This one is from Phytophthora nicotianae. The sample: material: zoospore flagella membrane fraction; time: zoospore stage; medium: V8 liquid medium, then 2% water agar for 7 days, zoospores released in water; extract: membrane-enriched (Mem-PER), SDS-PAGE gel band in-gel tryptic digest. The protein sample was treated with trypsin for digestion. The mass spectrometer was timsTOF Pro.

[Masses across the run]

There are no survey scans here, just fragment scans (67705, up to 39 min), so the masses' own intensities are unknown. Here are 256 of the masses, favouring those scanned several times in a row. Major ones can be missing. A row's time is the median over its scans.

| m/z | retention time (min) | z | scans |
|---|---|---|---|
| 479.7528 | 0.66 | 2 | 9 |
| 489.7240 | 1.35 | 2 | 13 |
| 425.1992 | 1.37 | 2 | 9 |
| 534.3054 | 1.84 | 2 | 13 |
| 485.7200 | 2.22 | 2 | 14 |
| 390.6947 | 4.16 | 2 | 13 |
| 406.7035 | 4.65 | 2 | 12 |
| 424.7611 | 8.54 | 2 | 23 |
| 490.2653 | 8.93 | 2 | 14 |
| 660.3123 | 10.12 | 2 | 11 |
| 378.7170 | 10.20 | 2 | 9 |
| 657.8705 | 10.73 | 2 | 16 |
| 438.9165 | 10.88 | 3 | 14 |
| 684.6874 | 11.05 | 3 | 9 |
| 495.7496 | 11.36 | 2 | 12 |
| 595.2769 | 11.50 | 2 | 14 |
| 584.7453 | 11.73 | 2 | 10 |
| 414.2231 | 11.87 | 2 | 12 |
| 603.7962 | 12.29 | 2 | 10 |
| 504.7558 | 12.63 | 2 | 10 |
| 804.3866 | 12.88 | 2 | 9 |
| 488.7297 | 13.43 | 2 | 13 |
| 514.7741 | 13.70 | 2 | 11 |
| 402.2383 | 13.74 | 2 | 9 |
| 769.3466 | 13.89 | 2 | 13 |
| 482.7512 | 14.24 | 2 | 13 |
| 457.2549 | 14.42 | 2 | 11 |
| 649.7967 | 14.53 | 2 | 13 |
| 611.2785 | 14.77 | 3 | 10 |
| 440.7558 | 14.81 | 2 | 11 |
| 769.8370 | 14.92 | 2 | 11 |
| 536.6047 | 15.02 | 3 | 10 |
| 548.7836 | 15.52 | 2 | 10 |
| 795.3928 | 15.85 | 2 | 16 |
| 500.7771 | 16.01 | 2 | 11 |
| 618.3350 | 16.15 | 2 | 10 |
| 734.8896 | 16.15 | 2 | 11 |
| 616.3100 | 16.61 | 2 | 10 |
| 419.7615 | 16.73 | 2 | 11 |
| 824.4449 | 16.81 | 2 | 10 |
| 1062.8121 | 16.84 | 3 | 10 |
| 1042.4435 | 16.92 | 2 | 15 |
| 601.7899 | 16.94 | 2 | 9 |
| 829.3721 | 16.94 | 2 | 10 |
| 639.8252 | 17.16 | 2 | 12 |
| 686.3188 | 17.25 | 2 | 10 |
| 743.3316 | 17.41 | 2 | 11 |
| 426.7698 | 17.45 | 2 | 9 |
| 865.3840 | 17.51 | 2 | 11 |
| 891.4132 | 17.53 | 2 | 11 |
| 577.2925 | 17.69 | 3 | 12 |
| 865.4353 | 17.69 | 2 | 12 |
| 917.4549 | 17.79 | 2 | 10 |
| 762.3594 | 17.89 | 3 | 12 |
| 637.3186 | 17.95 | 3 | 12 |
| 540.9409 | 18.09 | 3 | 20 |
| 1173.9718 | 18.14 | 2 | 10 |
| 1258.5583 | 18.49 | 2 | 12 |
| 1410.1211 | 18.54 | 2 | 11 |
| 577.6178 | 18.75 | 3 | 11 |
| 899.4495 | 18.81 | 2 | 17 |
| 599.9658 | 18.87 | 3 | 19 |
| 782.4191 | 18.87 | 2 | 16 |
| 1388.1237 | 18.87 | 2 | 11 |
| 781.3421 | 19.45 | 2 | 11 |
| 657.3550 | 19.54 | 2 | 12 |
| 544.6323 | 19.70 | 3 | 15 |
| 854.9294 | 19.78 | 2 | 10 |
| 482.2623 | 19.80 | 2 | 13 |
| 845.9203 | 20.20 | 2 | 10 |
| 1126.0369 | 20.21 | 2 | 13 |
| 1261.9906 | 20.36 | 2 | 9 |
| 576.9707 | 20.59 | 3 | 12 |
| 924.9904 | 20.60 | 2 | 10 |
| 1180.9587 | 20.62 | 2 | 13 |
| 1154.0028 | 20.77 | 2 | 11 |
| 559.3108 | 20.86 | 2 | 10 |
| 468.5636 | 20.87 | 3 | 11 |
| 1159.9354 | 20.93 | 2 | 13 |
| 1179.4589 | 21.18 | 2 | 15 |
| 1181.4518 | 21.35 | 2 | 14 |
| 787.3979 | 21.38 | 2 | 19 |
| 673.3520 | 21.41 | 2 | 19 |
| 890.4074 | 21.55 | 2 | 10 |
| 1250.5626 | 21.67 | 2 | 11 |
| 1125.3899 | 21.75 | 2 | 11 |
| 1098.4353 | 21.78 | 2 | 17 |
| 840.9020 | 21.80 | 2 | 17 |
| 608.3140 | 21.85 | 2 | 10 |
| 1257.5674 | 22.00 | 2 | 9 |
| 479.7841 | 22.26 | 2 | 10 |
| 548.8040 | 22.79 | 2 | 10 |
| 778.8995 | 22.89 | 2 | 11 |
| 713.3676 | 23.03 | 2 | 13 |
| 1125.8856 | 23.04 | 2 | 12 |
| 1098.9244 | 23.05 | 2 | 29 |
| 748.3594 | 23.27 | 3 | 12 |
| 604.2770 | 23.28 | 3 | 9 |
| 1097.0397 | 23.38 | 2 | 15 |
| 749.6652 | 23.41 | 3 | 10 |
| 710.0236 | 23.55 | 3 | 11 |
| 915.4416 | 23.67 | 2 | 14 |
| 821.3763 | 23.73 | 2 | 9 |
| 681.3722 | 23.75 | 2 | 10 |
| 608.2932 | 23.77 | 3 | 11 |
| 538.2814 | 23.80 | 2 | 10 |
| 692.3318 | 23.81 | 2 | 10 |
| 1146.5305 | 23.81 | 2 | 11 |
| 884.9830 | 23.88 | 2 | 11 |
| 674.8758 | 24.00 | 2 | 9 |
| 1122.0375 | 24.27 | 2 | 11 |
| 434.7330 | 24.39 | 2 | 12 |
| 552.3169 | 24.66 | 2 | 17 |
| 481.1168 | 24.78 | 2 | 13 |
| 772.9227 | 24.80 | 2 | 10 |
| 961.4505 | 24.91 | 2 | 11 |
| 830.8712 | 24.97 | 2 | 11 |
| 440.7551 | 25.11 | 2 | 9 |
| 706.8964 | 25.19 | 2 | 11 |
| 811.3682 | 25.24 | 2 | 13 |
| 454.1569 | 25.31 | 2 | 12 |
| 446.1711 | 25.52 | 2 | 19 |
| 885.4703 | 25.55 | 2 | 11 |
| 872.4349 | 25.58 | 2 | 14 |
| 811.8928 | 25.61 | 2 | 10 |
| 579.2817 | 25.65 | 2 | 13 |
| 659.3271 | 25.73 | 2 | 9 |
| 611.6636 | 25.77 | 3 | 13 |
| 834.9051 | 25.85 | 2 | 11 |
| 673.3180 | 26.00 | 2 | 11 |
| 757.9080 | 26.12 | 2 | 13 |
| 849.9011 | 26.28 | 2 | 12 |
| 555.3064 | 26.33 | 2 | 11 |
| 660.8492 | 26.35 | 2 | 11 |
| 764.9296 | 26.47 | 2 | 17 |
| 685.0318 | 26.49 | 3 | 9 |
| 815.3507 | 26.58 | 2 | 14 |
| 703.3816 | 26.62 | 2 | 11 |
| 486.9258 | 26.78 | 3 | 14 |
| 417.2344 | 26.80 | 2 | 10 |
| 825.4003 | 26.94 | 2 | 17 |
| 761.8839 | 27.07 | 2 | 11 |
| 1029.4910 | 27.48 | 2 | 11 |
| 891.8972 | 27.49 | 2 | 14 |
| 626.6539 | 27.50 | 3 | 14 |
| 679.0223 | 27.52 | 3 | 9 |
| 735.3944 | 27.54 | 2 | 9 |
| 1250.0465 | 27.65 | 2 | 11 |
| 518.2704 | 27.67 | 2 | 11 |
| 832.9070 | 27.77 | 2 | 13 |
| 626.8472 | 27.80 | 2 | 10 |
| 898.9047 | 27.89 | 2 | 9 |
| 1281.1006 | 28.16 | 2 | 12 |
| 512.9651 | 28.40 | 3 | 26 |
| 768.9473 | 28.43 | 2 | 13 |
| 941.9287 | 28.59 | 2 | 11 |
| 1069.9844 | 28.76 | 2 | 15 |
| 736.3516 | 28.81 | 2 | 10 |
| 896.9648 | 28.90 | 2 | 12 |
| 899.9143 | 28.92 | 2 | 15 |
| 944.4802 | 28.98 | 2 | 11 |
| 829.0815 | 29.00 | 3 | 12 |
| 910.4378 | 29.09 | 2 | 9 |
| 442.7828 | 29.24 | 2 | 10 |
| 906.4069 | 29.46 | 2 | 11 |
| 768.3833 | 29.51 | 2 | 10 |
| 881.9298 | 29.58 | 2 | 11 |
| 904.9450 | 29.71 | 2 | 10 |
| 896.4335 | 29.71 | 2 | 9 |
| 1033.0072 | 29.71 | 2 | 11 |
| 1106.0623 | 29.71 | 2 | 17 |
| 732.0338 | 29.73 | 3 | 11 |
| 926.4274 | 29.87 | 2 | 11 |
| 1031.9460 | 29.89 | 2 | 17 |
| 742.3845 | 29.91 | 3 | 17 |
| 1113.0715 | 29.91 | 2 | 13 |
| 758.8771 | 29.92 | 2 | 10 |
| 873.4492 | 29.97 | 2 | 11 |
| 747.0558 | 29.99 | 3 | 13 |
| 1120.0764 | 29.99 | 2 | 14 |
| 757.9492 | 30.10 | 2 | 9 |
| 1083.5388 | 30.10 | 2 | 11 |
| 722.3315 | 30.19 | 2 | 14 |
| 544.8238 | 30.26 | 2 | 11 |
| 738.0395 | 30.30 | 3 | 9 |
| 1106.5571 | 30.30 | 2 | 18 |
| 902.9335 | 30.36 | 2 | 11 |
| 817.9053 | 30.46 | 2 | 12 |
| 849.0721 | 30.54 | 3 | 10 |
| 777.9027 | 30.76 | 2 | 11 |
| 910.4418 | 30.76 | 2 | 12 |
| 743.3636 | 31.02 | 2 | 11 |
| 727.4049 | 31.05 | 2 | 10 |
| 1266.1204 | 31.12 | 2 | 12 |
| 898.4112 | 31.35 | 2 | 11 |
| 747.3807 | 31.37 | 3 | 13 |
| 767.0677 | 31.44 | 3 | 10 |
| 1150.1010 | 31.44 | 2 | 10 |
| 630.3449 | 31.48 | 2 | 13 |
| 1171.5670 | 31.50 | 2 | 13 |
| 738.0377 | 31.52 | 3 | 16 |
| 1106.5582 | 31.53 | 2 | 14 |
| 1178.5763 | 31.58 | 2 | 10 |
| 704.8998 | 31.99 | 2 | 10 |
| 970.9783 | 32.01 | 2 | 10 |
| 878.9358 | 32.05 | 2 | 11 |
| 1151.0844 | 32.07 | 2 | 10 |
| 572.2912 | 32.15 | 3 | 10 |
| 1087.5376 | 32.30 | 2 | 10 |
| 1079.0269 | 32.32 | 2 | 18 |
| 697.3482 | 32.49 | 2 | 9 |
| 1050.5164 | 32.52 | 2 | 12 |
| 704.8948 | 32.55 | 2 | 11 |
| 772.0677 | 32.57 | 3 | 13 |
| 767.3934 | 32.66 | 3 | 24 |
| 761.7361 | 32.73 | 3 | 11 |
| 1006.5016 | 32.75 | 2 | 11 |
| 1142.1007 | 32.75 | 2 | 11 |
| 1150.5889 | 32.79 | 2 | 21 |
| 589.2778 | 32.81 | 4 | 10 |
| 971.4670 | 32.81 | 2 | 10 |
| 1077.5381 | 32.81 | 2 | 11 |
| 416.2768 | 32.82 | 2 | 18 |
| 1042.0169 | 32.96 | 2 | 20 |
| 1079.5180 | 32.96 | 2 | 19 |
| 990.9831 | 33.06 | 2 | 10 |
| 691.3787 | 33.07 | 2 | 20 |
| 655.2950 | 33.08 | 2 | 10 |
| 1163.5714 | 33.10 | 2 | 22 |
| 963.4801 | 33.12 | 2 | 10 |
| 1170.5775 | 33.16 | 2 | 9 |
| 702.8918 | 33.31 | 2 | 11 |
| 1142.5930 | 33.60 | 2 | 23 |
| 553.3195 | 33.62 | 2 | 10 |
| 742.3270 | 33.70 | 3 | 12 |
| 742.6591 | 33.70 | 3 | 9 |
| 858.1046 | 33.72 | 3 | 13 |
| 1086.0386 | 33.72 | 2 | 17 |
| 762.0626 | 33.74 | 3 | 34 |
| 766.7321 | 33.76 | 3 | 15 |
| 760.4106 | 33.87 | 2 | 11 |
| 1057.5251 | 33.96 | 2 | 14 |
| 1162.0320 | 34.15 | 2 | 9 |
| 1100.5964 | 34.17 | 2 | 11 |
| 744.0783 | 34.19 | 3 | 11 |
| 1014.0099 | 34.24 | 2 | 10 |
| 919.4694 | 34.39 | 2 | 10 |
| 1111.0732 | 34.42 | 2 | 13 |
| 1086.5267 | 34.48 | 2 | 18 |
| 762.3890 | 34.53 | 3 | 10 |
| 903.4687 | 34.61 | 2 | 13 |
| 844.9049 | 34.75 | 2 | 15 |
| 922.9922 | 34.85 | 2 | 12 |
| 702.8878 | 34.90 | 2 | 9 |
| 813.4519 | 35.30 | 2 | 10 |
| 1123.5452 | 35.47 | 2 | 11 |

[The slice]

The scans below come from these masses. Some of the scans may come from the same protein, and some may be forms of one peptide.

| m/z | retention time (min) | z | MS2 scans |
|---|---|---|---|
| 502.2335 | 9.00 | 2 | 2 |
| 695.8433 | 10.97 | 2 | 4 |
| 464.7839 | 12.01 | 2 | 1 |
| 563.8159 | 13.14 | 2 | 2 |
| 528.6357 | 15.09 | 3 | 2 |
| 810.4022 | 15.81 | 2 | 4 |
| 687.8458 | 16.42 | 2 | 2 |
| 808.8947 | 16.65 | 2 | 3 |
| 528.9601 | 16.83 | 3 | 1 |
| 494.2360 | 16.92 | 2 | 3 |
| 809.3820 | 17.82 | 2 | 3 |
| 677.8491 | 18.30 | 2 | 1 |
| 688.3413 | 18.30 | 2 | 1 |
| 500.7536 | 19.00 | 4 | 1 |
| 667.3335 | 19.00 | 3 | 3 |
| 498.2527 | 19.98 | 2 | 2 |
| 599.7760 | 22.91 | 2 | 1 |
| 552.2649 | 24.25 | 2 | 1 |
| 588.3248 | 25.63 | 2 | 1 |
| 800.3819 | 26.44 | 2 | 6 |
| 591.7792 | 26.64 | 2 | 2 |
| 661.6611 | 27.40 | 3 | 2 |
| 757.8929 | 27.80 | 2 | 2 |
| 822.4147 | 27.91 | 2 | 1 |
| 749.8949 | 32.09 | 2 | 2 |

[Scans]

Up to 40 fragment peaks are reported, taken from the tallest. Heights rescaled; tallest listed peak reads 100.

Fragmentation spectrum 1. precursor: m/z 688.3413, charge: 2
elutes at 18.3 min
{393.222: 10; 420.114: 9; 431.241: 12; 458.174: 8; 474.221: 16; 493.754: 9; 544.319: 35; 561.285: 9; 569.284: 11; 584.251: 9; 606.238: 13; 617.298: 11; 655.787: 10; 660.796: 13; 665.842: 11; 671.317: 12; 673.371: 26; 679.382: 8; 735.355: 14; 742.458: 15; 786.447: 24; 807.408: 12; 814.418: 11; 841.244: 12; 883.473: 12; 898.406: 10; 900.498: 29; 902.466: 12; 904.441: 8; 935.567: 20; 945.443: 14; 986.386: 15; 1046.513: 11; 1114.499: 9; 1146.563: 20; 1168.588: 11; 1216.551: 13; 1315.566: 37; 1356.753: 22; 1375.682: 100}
Top hit: AASN[+0.9840]MNLEIQQR (0.95)
Fragment matches:
ion	m/z
precursor	1375.682
y4	544.319
y7	900.498
y5	673.371
y6	786.447
y9	1146.563
b9	945.443
y10-17	1216.551
y7-17	883.473
y3	431.241
y10^2	617.298
b5-18	458.174

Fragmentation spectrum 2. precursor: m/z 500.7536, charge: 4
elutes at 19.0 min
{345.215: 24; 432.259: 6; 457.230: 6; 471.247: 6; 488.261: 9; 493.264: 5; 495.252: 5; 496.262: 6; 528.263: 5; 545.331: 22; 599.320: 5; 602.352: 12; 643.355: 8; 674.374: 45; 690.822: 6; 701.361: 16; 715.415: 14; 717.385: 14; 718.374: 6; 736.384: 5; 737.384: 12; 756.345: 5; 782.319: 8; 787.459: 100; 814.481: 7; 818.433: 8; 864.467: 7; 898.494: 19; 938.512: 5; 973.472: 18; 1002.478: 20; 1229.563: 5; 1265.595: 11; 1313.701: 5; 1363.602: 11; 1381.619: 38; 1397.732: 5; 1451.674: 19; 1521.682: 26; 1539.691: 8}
Top hit: QFEVLHQHYTDASVPTK (0.90)
Fragment matches:
ion	m/z
b11-17	1381.619
y3	345.215
b8-17	1002.478
b12-18	1451.674
y7	717.385
y6	602.352
b10-18	1265.595
b13-17	1539.691
y8	818.433
b11-18^2	690.822
y11-17	1229.563
b5-18	599.320
b6-18	736.384

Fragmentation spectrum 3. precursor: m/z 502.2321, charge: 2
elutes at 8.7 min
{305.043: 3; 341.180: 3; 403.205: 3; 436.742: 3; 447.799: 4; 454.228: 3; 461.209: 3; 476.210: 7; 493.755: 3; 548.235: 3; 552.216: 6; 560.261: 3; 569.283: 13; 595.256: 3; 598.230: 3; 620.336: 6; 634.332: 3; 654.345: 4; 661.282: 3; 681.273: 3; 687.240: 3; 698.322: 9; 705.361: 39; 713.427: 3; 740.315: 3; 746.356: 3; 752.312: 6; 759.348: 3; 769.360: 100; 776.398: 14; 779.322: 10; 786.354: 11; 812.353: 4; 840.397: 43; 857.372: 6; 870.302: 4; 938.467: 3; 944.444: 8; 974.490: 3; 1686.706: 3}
Top hit: YAAEQM[+15.9949]FK (0.95)
Fragment matches:
ion	m/z
y6	769.360
y7	840.397
y6-64	705.361
y7-64	776.398
y4	569.283
y5	698.322
int(EQM[+15.9949]F)	552.216

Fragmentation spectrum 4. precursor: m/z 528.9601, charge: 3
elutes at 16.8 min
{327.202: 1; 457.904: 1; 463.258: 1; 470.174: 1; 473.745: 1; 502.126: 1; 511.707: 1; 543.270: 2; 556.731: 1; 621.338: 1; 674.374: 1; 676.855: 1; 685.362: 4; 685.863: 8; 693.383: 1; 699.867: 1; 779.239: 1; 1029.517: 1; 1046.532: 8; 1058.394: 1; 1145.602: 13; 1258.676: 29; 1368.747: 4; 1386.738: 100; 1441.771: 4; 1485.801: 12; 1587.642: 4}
Top hit: VVQIVTNREELQ[+0.9840]R (0.25); VVQIVTN[+0.9840]REELQR (0.20)
Fragment matches (first sequence):
ion	m/z
y11	1386.738
y10	1258.676
y9	1145.602
y12	1485.801
y8	1046.532
y11-18	1368.747
y11-17^2	685.362
y10-17^2	621.338
b3	327.202

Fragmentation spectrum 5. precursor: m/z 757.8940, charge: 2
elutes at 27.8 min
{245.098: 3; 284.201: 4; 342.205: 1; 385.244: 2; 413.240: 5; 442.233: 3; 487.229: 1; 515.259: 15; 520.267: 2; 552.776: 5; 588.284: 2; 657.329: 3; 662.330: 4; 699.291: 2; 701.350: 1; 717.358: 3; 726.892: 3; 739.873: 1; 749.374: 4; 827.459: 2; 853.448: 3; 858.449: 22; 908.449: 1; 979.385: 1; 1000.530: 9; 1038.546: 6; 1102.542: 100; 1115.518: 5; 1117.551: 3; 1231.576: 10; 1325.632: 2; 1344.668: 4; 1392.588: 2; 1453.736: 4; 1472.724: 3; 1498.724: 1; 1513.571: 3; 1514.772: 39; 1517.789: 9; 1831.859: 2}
Top hit: AVLEPM[+15.9949]PVFPENR (0.99)
Fragment matches:
ion	m/z
y9	1102.542
precursor	1514.772
y7	858.449
y4	515.259
y10	1231.576
b9	1000.530
y9-64	1038.546
b4	413.240
y5	662.330
y11	1344.668
precursor-17^2	749.374
b3	284.201
b6	657.329
int(PM[+15.9949])	245.098
b8	853.448
a4	385.244
int(PM[+15.9949]PVF)	588.284
int(VLE)	342.205

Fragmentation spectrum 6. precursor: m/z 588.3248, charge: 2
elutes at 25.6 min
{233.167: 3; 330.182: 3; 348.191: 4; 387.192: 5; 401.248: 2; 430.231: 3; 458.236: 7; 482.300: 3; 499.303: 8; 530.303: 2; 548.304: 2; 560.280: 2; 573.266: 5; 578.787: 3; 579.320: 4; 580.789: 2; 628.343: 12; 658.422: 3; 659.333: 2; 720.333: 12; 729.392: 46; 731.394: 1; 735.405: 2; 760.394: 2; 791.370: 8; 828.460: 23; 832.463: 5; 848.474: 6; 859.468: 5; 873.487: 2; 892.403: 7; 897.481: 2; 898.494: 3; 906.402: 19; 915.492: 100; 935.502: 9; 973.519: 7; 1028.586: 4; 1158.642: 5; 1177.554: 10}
Top hit: FISVTEPNIR (0.99)
Fragment matches:
ion	m/z
y8	915.492
y6	729.392
y7	828.460
y5	628.343
y4	499.303
precursor-18^2	579.320
b3	348.191
y9	1028.586
b3-18	330.182
a2	233.167
b5	548.304
y8-18	897.481
b6-18	659.333
b5-18	530.303

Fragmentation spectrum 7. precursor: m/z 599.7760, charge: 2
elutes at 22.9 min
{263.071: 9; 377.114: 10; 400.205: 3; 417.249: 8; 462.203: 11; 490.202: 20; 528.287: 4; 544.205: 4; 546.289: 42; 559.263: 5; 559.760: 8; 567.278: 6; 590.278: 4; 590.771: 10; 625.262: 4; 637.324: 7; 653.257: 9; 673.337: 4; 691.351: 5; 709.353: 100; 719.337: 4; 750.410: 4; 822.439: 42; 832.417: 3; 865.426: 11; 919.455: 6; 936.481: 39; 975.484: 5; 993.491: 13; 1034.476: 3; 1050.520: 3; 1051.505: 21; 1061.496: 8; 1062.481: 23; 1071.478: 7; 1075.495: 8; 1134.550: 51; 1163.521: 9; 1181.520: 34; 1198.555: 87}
Top hit: M[+15.9949]DNLYEELR (0.99)
Fragment matches:
ion	m/z
y5	709.353
y6	822.439
y4	546.289
y7	936.481
y8	1051.505
b4	490.202
a4	462.203
precursor-18^2	590.771
b3	377.114
b5	653.257
b2	263.071
y3	417.249
y7-17	919.455
y5-18	691.351
y8-17	1034.476

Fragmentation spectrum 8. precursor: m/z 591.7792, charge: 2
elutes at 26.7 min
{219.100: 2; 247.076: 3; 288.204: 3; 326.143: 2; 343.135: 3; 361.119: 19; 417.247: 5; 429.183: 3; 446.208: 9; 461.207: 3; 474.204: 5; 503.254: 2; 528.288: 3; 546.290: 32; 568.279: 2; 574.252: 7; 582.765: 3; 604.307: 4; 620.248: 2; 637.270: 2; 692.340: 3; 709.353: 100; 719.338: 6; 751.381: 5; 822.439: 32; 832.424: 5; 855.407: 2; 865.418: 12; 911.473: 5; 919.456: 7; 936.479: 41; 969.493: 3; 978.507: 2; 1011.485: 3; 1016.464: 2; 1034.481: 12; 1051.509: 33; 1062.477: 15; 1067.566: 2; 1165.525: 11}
Relative to scan 7, the neutral mass is about 15.99 Da lighter. Recurring here: that scan's y3, y4, y5, y6, y7 and y8. Shifted by that mass: that scan's b2 to 247.076, b3 to 361.119, b4 to 474.204, b5 to 637.270.
Top hit: MDNLYEELR (0.99)
Fragment matches:
ion	m/z
y5	709.353
y7	936.479
y8	1051.509
y4	546.290
y6	822.439
b3	361.119
y8-17	1034.481
a4	446.208
y7-17	919.456
b4	474.204
y3	417.247
y2	288.204
b2	247.076
b5	637.270

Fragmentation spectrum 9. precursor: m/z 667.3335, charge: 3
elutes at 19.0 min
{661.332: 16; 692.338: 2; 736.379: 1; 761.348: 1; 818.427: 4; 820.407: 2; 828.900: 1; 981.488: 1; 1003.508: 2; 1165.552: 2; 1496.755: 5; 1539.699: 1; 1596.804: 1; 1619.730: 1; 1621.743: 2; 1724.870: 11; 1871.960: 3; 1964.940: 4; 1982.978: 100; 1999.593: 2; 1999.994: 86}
Top hit: QFEVLHQHYTDASVPTK (0.90)
Fragment matches:
ion	m/z
precursor	1999.994
precursor-18^3	661.332
y15	1724.870
y13	1496.755
y8	818.427
y12^2	692.338
b9-17	1165.552
b13-17	1539.699
y9	981.488
b6-18	736.379

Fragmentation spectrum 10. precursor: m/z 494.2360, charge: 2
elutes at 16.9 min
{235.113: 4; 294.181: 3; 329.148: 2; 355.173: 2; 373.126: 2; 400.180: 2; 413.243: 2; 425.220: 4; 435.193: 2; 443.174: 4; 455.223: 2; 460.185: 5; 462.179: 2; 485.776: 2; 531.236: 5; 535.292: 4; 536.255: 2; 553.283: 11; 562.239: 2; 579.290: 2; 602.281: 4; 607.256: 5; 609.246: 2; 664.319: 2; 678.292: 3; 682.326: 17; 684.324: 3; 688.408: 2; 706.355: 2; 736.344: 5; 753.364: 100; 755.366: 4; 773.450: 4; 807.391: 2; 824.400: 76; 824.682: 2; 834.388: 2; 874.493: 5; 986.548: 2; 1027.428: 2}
Against scan 3, the neutral mass is about 15.99 Da lighter. Shifted by that mass: scan 3's y4 to 553.283, y5 to 682.326, y6 to 753.364, y7 to 824.400.
Top hit: YAAEQMFK (0.99)
Fragment matches:
ion	m/z
y6	753.364
y7	824.400
y5	682.326
y4	553.283
y6-17	736.344
int(AEQM)	460.185
y3	425.220
y2	294.181
y5-18	664.319
b4	435.193
int(AEQ)	329.148
y4-17	536.255

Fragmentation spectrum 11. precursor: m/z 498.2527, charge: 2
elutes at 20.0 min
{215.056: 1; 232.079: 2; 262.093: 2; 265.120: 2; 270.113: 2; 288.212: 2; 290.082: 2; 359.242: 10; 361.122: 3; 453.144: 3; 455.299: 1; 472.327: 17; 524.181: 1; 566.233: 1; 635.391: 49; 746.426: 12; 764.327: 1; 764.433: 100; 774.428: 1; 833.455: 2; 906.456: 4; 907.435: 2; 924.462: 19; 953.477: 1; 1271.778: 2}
Top hit: AC[+57.0215]EYLALR (0.99)
Fragment matches:
ion	m/z
y6	764.433
y5	635.391
y7	924.462
y4	472.327
y6-18	746.426
y3	359.242
y7-18	906.456
int(C[+57.0215]EY)	453.144
b3	361.122
y7-17	907.435
int(C[+57.0215]E)	290.082
b2	232.079
b4	524.181
int(C[+57.0215]EYL)	566.233
y4-17	455.299

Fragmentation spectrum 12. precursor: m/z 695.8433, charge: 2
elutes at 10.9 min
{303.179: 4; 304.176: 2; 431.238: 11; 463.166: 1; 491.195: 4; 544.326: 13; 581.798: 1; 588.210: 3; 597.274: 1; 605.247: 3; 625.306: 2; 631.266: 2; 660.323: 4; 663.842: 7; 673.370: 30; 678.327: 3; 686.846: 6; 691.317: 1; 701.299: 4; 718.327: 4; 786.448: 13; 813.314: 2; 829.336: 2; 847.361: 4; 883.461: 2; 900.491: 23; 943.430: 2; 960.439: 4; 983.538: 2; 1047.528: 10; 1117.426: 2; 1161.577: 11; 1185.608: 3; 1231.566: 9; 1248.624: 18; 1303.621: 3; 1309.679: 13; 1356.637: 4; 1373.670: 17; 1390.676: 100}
Against scan 1, the neutral mass is about 15.00 Da heavier. Shared peaks include that scan's y3, y4, y5, y6 and y7. Shifted by that mass: that scan's b9 to 960.439, y9 to 1161.577.
Top hit: AASNM[+15.9949]NLEIQQR (0.99)
Fragment matches:
ion	m/z
precursor	1390.676
y5	673.370
y7	900.491
y10	1248.624
y6	786.448
y4	544.326
y3	431.238
y9	1161.577
y8	1047.528
y10-17	1231.566
precursor-64^2	663.842
precursor-18^2	686.846
y11^2	660.323
b5	491.195
b7-17	701.299
y2	303.179
b9	960.439
b8	847.361
b7	718.327
b6-17	588.210
y7-17	883.461
y8-64	983.538
b9-17	943.430
int(SNM[+15.9949]N)	463.166

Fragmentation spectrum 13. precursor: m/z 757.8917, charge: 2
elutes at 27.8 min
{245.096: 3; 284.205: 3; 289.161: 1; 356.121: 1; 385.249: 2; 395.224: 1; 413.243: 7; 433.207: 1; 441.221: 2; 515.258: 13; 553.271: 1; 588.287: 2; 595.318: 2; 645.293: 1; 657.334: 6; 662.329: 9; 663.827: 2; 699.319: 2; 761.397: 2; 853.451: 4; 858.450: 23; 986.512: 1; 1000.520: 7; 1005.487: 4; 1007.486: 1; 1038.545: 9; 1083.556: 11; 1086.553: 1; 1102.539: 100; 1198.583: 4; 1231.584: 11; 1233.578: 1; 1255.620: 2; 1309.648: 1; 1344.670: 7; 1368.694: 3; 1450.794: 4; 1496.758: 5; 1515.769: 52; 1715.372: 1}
Same precursor as scan 5 and at about the same time. Recurring here: scan 5's b8, b9, y4, y5, y7, y9, y10 and y11.
Top hit: AVLEPM[+15.9949]PVFPENR (0.99)
Fragment matches:
ion	m/z
y9	1102.539
y7	858.450
y4	515.258
y10	1231.584
y9-64	1038.545
y5	662.329
b4	413.243
y11	1344.670
b9	1000.520
b6	657.334
y8	1005.487
b8	853.451
int(PM[+15.9949])	245.096
int(PM[+15.9949]PV)	441.221
int(PM[+15.9949]PVF)	588.287
a4	385.249
y6	761.397
y11-18^2	663.827
y2	289.161

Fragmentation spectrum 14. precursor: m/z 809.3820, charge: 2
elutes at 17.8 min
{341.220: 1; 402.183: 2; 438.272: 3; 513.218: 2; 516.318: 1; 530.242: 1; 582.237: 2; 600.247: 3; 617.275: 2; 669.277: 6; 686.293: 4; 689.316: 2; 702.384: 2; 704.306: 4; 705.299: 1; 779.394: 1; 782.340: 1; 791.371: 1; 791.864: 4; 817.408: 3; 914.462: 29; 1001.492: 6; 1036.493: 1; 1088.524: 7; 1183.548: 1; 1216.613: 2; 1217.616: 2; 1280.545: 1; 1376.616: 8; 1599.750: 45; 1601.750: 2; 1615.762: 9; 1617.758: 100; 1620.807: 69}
Top hit: QLC[+57.0215]QSSPN[+0.9840]GEEVLR (0.98)
Fragment matches:
ion	m/z
precursor	1617.758
y8	914.462
y12	1376.616
y10	1088.524
y9	1001.492
b6-18	686.293
b6	704.306
y7	817.408
b5-17	600.247
y6	702.384
b3	402.183
b5	617.275
b4-17	513.218
b4	530.242
y4	516.318

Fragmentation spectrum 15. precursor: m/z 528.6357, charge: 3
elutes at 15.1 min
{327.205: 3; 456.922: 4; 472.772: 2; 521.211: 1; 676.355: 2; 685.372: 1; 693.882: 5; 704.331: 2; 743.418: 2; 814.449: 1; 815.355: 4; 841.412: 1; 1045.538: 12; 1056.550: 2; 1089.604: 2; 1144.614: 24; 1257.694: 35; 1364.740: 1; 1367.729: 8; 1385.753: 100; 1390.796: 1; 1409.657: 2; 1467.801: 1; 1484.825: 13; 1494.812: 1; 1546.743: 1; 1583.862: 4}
Top hit: VVQIVTNREELQR (0.90)
Fragment matches:
ion	m/z
y11	1385.753
y10	1257.694
y9	1144.614
y12	1484.825
y8	1045.538
y11-18	1367.729
b3	327.205
y12-17	1467.801

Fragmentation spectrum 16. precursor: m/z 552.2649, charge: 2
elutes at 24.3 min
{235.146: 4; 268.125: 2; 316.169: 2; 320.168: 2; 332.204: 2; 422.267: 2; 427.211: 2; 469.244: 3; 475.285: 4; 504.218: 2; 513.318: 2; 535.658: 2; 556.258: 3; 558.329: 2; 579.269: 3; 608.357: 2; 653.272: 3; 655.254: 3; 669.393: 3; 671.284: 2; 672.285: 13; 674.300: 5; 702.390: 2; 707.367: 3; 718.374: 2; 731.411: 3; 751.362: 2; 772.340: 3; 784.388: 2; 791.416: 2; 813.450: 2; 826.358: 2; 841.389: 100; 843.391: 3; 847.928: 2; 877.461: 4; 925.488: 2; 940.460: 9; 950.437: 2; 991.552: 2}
Top hit: YVGLDSMYR (0.99)
Fragment matches:
ion	m/z
y7	841.389
y8	940.460
a2	235.146
y5-18	653.272
y4	556.258
y5	671.284

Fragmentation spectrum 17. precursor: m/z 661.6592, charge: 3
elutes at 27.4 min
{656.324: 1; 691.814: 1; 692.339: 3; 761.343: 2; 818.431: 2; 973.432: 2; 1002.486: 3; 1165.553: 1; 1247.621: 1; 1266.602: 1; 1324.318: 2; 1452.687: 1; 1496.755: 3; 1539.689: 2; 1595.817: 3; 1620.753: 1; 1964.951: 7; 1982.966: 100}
Relative to scan 9, the neutral mass is about 17.02 Da lighter. Recurring here: scan 9's y8, y12^2 and y13.
Top hit: [-17.0265]-QFEVLHQHYTDASVPTK (0.90)
Fragment matches:
ion	m/z
precursor	1982.966
y13	1496.755
y12^2	692.339
y14	1595.817
b8	1002.486
y8	818.431
b13	1539.689
b13-18^2	761.343
b10	1266.602
b9	1165.553
b14-18	1620.753

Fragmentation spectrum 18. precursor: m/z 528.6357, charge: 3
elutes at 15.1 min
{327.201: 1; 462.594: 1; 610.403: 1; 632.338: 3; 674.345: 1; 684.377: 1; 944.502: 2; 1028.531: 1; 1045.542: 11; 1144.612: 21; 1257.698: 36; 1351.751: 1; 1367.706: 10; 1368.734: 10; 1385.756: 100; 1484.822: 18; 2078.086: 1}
The same precursor as scan 15 and at about the same time. Shared peaks include that scan's b3, y8, y9, y10, y11 and y12.
Top hit: VVQIVTNREELQR (0.99)
Fragment matches:
ion	m/z
y11	1385.756
y10	1257.698
y9	1144.612
y12	1484.822
y8	1045.542
y11-17	1368.734
y7	944.502
y11-18^2	684.377
y5	674.345
b3	327.201

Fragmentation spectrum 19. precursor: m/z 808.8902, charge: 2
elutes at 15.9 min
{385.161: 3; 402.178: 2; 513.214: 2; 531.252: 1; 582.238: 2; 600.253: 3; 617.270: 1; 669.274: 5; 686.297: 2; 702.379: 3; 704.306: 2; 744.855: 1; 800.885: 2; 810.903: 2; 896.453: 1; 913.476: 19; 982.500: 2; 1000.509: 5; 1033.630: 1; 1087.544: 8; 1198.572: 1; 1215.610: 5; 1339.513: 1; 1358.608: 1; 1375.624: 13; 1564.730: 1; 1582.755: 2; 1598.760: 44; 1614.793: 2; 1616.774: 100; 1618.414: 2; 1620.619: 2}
Relative to scan 14, this peptide measures about 0.98 Da lighter. The peaks in common include that scan's b3, b5, b6 and y6. Shifted by that mass: scan 14's y8 to 913.476, y9 to 1000.509, y10 to 1087.544, y12 to 1375.624.
Top hit: QLC[+57.0215]QSSPNGEEVLR (0.99)
Fragment matches:
ion	m/z
precursor	1616.774
y8	913.476
y12	1375.624
y10	1087.544
y9	1000.509
y11	1215.610
b3-17	385.161
b5-17	600.253
y6	702.379
b4-17	513.214
b6	704.306
b3	402.178
b6-18	686.297
y9-18	982.500
b5	617.270
y11-17	1198.572
y12-17	1358.608
y8-17	896.453
y13^2	744.855

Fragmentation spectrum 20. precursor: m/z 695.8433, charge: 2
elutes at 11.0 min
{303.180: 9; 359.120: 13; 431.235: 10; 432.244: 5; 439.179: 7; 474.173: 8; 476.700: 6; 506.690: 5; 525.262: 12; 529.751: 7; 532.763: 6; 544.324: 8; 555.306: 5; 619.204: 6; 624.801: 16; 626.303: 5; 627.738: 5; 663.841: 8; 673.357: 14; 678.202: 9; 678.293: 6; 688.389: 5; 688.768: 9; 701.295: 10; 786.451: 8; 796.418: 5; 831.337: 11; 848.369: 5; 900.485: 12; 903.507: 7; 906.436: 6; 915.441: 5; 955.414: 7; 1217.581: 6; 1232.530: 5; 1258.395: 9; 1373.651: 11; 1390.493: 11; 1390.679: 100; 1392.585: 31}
Same precursor as scan 12 and at about the same time. The peaks in common include that scan's y2, y3, y4, y5, y6 and y7.
Top hit: AASNM[+15.9949]NLEIQQR (0.99)
Fragment matches:
ion	m/z
precursor	1390.679
y10^2	624.801
y5	673.357
y7	900.485
b7-17	701.295
y3	431.235
y2	303.180
precursor-64^2	663.841
b5-17	474.173
y6	786.451
y4	544.324

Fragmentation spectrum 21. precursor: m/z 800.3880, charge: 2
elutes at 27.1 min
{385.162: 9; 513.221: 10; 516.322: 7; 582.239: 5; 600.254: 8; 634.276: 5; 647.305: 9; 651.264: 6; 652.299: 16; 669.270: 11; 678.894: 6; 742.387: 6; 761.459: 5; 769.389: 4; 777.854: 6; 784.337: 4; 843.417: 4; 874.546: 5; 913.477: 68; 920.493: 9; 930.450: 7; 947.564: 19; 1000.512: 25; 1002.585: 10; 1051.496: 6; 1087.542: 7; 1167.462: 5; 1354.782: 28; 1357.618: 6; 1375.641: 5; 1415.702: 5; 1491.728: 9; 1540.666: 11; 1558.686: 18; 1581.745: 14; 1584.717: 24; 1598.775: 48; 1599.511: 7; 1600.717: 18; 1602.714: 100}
Relative to scan 19, this peptide measures about 17.00 Da lighter. The peaks in common include scan 19's y8, y9, y10 and y12. Moved by the same mass: scan 19's b5 to 600.254.
Top hit: [-17.0265]-QLC[+57.0215]QSSPNGEEVLR (0.90)
Fragment matches:
ion	m/z
y8	913.477
y9	1000.512
b6-18	669.270
b4	513.221
b3	385.162
b5	600.254
y10	1087.542
y4	516.322
y12-18	1357.618
b5-18	582.239
y12	1375.641
b7	784.337

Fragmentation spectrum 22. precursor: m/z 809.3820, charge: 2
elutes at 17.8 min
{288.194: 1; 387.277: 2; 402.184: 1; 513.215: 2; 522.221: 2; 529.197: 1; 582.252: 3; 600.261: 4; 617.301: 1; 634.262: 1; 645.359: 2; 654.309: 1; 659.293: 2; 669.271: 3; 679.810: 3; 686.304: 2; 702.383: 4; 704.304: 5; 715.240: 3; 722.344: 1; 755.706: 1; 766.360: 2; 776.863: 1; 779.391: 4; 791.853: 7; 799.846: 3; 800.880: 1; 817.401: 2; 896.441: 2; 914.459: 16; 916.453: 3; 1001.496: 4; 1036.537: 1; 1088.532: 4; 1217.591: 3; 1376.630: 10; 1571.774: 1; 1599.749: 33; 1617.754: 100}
Same precursor as scan 14 and at about the same time. Recurring here: that scan's b3, b6, y6, y7, y8, y9, y10 and y12.
Top hit: QLC[+57.0215]QSSPN[+0.9840]GEEVLR (0.99)
Fragment matches:
ion	m/z
precursor	1617.754
y8	914.459
y12	1376.630
b6	704.304
y10	1088.532
y6	702.383
y9	1001.496
y12-18^2	679.810
b6-18	686.304
y7	817.401
b4-17	513.215
y3	387.277
y8-18	896.441
y5	645.359
precursor-17^2	800.880
b3	402.184

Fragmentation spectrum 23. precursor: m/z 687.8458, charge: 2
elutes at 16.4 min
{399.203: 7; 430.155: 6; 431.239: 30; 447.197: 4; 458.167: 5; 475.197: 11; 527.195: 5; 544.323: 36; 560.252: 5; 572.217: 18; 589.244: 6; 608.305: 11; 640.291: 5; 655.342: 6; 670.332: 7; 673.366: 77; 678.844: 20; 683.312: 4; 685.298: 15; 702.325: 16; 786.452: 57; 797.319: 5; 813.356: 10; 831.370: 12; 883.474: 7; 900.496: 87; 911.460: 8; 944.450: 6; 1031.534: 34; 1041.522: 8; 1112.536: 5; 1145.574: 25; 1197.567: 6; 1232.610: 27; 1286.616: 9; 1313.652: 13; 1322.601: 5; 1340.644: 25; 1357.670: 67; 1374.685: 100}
Relative to scan 1, the neutral mass is about 0.99 Da lighter. Shared peaks include that scan's y3, y4, y5, y6 and y7. Moved by the same mass: scan 1's b9 to 944.450, y9 to 1145.574.
Top hit: AASNMNLEIQQR (0.99)
Fragment matches:
ion	m/z
precursor	1374.685
y7	900.496
y5	673.366
y6	786.452
y4	544.323
y8	1031.534
y3	431.239
y10	1232.610
y9	1145.574
precursor-18^2	678.844
b6-17	572.217
b7	702.325
b7-17	685.298
b8	831.370
y10-17^2	608.305
b5	475.197
b8-18	813.356
y11-17	1286.616
y7-17	883.474
b6	589.244
b9	944.450
b5-17	458.167

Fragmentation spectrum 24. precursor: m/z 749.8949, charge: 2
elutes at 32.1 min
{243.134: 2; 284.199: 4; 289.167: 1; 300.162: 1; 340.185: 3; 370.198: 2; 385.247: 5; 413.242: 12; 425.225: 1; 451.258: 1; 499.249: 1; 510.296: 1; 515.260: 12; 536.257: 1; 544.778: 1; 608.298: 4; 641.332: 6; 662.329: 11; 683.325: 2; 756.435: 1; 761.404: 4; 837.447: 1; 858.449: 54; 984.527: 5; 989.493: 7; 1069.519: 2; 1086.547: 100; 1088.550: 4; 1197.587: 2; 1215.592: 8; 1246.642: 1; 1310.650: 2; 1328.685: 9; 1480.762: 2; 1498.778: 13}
Relative to scan 13, the neutral mass is about 15.99 Da lighter. The peaks in common include that scan's b4, y2, y4, y5, y6 and y7. Moved by the same mass: scan 13's b6 to 641.332, b9 to 984.527, y8 to 989.493, y9 to 1086.547, y10 to 1215.592.
Top hit: AVLEPMPVFPENR (0.99)
Fragment matches:
ion	m/z
y9	1086.547
y7	858.449
precursor	1498.778
b4	413.242
y4	515.260
y5	662.329
y11	1328.685
y10	1215.592
y8	989.493
b6	641.332
b9	984.527
a4	385.247
y10^2	608.298
b3	284.199
y6	761.404
y9-17	1069.519
y10-18	1197.587
int(LE)	243.134
b5	510.296
int(PMPV)	425.225
y2	289.167

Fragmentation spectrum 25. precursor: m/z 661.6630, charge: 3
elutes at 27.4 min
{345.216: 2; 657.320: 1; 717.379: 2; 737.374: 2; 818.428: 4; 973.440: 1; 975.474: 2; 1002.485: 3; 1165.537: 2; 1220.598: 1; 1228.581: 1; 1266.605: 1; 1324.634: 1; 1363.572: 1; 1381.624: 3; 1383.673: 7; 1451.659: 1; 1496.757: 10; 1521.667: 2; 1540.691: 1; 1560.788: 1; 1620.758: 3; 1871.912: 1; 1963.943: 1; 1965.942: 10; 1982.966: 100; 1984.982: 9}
The same precursor as scan 17 and at about the same time. The peaks in common include that scan's b8, b9, b10, y8 and y13.
Top hit: [-17.0265]-QFEVLHQHYTDASVPTK (0.99)
Fragment matches:
ion	m/z
precursor	1982.966
y13	1496.757
y12	1383.673
y8	818.428
b8	1002.485
b14-18	1620.758
b11	1381.624
b9	1165.537
y7	717.379
b6	737.374
y3	345.216
b13-18	1521.667
y11-18	1228.581
b10	1266.605
y16	1871.912

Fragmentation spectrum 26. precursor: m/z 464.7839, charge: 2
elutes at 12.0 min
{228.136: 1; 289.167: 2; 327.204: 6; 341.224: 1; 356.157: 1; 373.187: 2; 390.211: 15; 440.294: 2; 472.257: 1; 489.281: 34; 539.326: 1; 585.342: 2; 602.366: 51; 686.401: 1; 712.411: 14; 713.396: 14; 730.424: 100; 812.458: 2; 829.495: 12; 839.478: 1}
Against scan 15, the neutral mass is about 655.33 Da lighter. The peaks in common include scan 15's b3. Moved by the same mass: scan 15's y8 to 390.211 (y3 here), y9 to 489.281 (y4 here), y10 to 602.366 (y5 here), y11 to 730.424 (y6 here), y12 to 829.495 (y7 here).
Top hit: VVQIVTNR (0.99)
Fragment matches:
ion	m/z
y6	730.424
y5	602.366
y4	489.281
y3	390.211
y6-17	713.396
y6-18	712.411
y7	829.495
b3	327.204
y7-17	812.458
y2	289.167
y3-17	373.187
b4	440.294
y5-17	585.342
y4-17	472.257
int(VQ)	228.136

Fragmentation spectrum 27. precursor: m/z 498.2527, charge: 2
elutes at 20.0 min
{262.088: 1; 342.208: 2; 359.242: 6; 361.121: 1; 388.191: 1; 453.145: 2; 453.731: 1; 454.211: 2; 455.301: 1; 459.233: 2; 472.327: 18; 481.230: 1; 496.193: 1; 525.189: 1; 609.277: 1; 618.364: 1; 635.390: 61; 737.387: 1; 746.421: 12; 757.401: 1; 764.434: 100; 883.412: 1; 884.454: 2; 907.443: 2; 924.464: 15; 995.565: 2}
The same precursor as scan 11 and at about the same time. The peaks in common include scan 11's b3, y3, y4, y5, y6 and y7.
Top hit: AC[+57.0215]EYLALR (0.99)
Fragment matches:
ion	m/z
y6	764.434
y5	635.390
y4	472.327
y7	924.464
y6-18	746.421
y3	359.242
y7-17	907.443
int(C[+57.0215]EY)	453.145
b3	361.121
y7-18^2	453.731
y4-17	455.301
y5-17	618.364

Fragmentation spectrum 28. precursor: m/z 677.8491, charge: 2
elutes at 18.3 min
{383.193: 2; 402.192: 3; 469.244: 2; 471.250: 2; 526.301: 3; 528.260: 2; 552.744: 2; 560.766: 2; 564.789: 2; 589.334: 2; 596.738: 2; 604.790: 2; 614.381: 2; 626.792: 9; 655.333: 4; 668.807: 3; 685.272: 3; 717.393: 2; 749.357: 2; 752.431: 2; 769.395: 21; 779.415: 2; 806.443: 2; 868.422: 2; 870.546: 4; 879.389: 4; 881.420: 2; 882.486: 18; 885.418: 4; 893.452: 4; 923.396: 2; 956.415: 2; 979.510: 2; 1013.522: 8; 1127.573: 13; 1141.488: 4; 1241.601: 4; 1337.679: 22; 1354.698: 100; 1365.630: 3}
Top hit: LNNMLNETLHR (0.99)
Fragment matches:
ion	m/z
precursor	1354.698
y6	769.395
y7	882.486
y9	1127.573
y8	1013.522
y10	1241.601
y4	526.301

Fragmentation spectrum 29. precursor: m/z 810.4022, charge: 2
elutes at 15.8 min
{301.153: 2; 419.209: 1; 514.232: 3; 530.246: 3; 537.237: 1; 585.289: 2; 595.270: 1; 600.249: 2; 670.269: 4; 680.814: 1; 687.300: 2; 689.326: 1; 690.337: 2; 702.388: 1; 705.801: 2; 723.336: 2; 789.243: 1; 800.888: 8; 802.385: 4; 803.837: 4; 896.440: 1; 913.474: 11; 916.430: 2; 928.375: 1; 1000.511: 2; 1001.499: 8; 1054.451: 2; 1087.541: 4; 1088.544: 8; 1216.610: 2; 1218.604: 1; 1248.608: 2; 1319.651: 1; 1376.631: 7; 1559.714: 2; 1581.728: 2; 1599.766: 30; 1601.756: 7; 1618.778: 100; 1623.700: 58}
Top hit: QLC[+57.0215]QSSPNGEEVLR via the M+3 peak (0.80)
Fragment matches:
ion	m/z
y8	913.474
y10 isotope	1088.544
y10	1087.541
b4	530.246
b5-17	600.249
y9	1000.511
y8-17	896.440
y6	702.388

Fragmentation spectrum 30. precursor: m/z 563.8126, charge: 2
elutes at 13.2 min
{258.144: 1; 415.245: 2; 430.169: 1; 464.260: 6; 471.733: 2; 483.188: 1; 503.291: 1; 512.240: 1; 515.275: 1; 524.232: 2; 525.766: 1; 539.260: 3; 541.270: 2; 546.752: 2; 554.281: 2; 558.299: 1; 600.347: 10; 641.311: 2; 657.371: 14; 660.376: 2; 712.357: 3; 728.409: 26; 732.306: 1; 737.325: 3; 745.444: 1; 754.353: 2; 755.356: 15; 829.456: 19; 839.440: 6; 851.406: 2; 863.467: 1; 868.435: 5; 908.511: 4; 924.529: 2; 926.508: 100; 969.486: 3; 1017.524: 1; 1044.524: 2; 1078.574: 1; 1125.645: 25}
Top hit: TVPTAGPASGIR (0.99)
Fragment matches:
ion	m/z
y10	926.508
y8	728.409
y9	829.456
y7	657.371
y6	600.347
y5	503.291
int(SGI)	258.144

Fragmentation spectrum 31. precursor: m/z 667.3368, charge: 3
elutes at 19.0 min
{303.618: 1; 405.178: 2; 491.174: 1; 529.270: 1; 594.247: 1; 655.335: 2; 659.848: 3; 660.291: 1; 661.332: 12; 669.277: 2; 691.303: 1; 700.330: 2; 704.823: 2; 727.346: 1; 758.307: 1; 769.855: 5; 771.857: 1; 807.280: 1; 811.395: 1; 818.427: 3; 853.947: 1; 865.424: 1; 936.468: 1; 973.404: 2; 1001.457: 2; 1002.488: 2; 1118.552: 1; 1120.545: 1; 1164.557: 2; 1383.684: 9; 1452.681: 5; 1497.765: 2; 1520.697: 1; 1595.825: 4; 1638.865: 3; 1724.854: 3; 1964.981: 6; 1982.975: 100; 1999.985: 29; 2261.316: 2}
Top hit: QFEVLHQHYTDASVPTK (0.90)
Fragment matches:
ion	m/z
precursor	1999.985
precursor-18^3	661.332
y12	1383.684
b13-18^2	769.855
y14	1595.825
y8	818.427
y15	1724.854
b8-17	1002.488
b3	405.178
b9-18	1164.557
y10	1118.552
b7-17	865.424
y16^2	936.468

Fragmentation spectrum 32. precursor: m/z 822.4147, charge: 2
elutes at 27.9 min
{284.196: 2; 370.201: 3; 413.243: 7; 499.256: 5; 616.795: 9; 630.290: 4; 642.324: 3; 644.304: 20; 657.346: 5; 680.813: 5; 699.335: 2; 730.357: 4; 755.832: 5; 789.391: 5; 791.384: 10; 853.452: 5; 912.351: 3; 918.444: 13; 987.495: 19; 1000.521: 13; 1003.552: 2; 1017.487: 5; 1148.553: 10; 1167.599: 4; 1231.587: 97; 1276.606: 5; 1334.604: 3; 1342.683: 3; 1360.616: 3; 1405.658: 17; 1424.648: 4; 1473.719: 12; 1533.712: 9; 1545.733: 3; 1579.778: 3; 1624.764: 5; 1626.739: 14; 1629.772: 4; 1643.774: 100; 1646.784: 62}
Relative to scan 5, this peptide measures about 129.04 Da heavier. The peaks in common include that scan's b3, b4, b8 and b9. Moved by the same mass: scan 5's y4 to 644.304 (y5 here), y5 to 791.384 (y6 here), y7 to 987.495 (y8 here), y9 to 1231.587 (y10 here), y10 to 1360.616 (y11 here).
Top hit: AVLEPM[+15.9949]PVFPENRE (0.85)
Fragment matches:
ion	m/z
y10	1231.587
y5	644.304
y8	987.495
b9	1000.521
y12	1473.719
y6	791.384
b4	413.243
b8	853.452
y11^2	680.813
y11	1360.616
b3	284.196

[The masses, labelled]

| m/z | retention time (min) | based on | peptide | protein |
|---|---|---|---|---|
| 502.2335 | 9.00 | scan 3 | YAAEQM[+15.9949]FK | AP-2 complex subunit alpha (W2JM12) |
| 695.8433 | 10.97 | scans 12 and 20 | AASNM[+15.9949]NLEIQQR | AP-2 complex subunit alpha (W2JM12) |
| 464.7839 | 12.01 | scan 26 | VVQIVTNR | AP-2 complex subunit alpha (W2JM12) |
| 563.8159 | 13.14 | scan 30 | TVPTAGPASGIR | AP-2 complex subunit alpha (W2JM12) |
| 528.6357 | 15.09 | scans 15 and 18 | VVQIVTNREELQR | AP-2 complex subunit alpha (W2JM12) |
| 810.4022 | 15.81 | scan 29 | QLC[+57.0215]QSSPNGEEVLR via the M+3 peak (uncertain) | AP-2 complex subunit alpha (W2JM12), if the peptide is right |
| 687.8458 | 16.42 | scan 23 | AASNMNLEIQQR | AP-2 complex subunit alpha (W2JM12) |
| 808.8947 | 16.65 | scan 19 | QLC[+57.0215]QSSPNGEEVLR | AP-2 complex subunit alpha (W2JM12) |
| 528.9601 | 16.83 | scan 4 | VVQIVTNREELQ[+0.9840]R (only a guess) | AP-2 complex subunit alpha (W2JM12), if the peptide is right |
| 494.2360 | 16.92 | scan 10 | YAAEQMFK | AP-2 complex subunit alpha (W2JM12) |
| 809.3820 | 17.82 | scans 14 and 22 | QLC[+57.0215]QSSPN[+0.9840]GEEVLR | AP-2 complex subunit alpha (W2JM12) |
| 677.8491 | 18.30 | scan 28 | LNNMLNETLHR | AP-2 complex subunit alpha (W2JM12) |
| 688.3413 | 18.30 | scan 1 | AASN[+0.9840]MNLEIQQR | AP-2 complex subunit alpha (W2JM12) |
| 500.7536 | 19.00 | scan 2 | QFEVLHQHYTDASVPTK | AP-2 complex subunit alpha (W2JM12) |
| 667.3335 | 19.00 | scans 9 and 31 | QFEVLHQHYTDASVPTK | AP-2 complex subunit alpha (W2JM12) |
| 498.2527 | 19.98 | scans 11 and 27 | AC[+57.0215]EYLALR | AP-2 complex subunit alpha (W2JM12) |
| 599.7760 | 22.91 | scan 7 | M[+15.9949]DNLYEELR | AP-2 complex subunit alpha (W2JM12) |
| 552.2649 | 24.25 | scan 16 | YVGLDSMYR | AP-2 complex subunit alpha (W2JM12) |
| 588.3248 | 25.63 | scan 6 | FISVTEPNIR | AP-2 complex subunit alpha (W2JM12) |
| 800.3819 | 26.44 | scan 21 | [-17.0265]-QLC[+57.0215]QSSPNGEEVLR | AP-2 complex subunit alpha (W2JM12) |
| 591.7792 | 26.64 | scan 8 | MDNLYEELR | AP-2 complex subunit alpha (W2JM12) |
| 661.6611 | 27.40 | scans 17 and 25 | [-17.0265]-QFEVLHQHYTDASVPTK | AP-2 complex subunit alpha (W2JM12) |
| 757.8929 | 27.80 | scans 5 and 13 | AVLEPM[+15.9949]PVFPENR | AP-2 complex subunit alpha (W2JM12) |
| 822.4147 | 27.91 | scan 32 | AVLEPM[+15.9949]PVFPENRE | AP-2 complex subunit alpha (W2JM12) |
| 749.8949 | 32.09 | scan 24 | AVLEPMPVFPENR | AP-2 complex subunit alpha (W2JM12) |

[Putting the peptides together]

- Scans 1, 2, 3, 5, 6, 7, 8, 9, 10, 11, 12, 13, 14, 15, 16, 17, 18, 19, 20, 21, 22, 23, 24, 25, 26, 27, 28, 30, 31 and 32: 14 peptides of AP-2 complex subunit alpha (AM588_10003285, W2JM12). These scans cover residues 288-298, 353-371, 437-448, 492-512, 549-565, 575-583 and 593-640 of its 987 residues. Scans 4 and 29 may belong here too.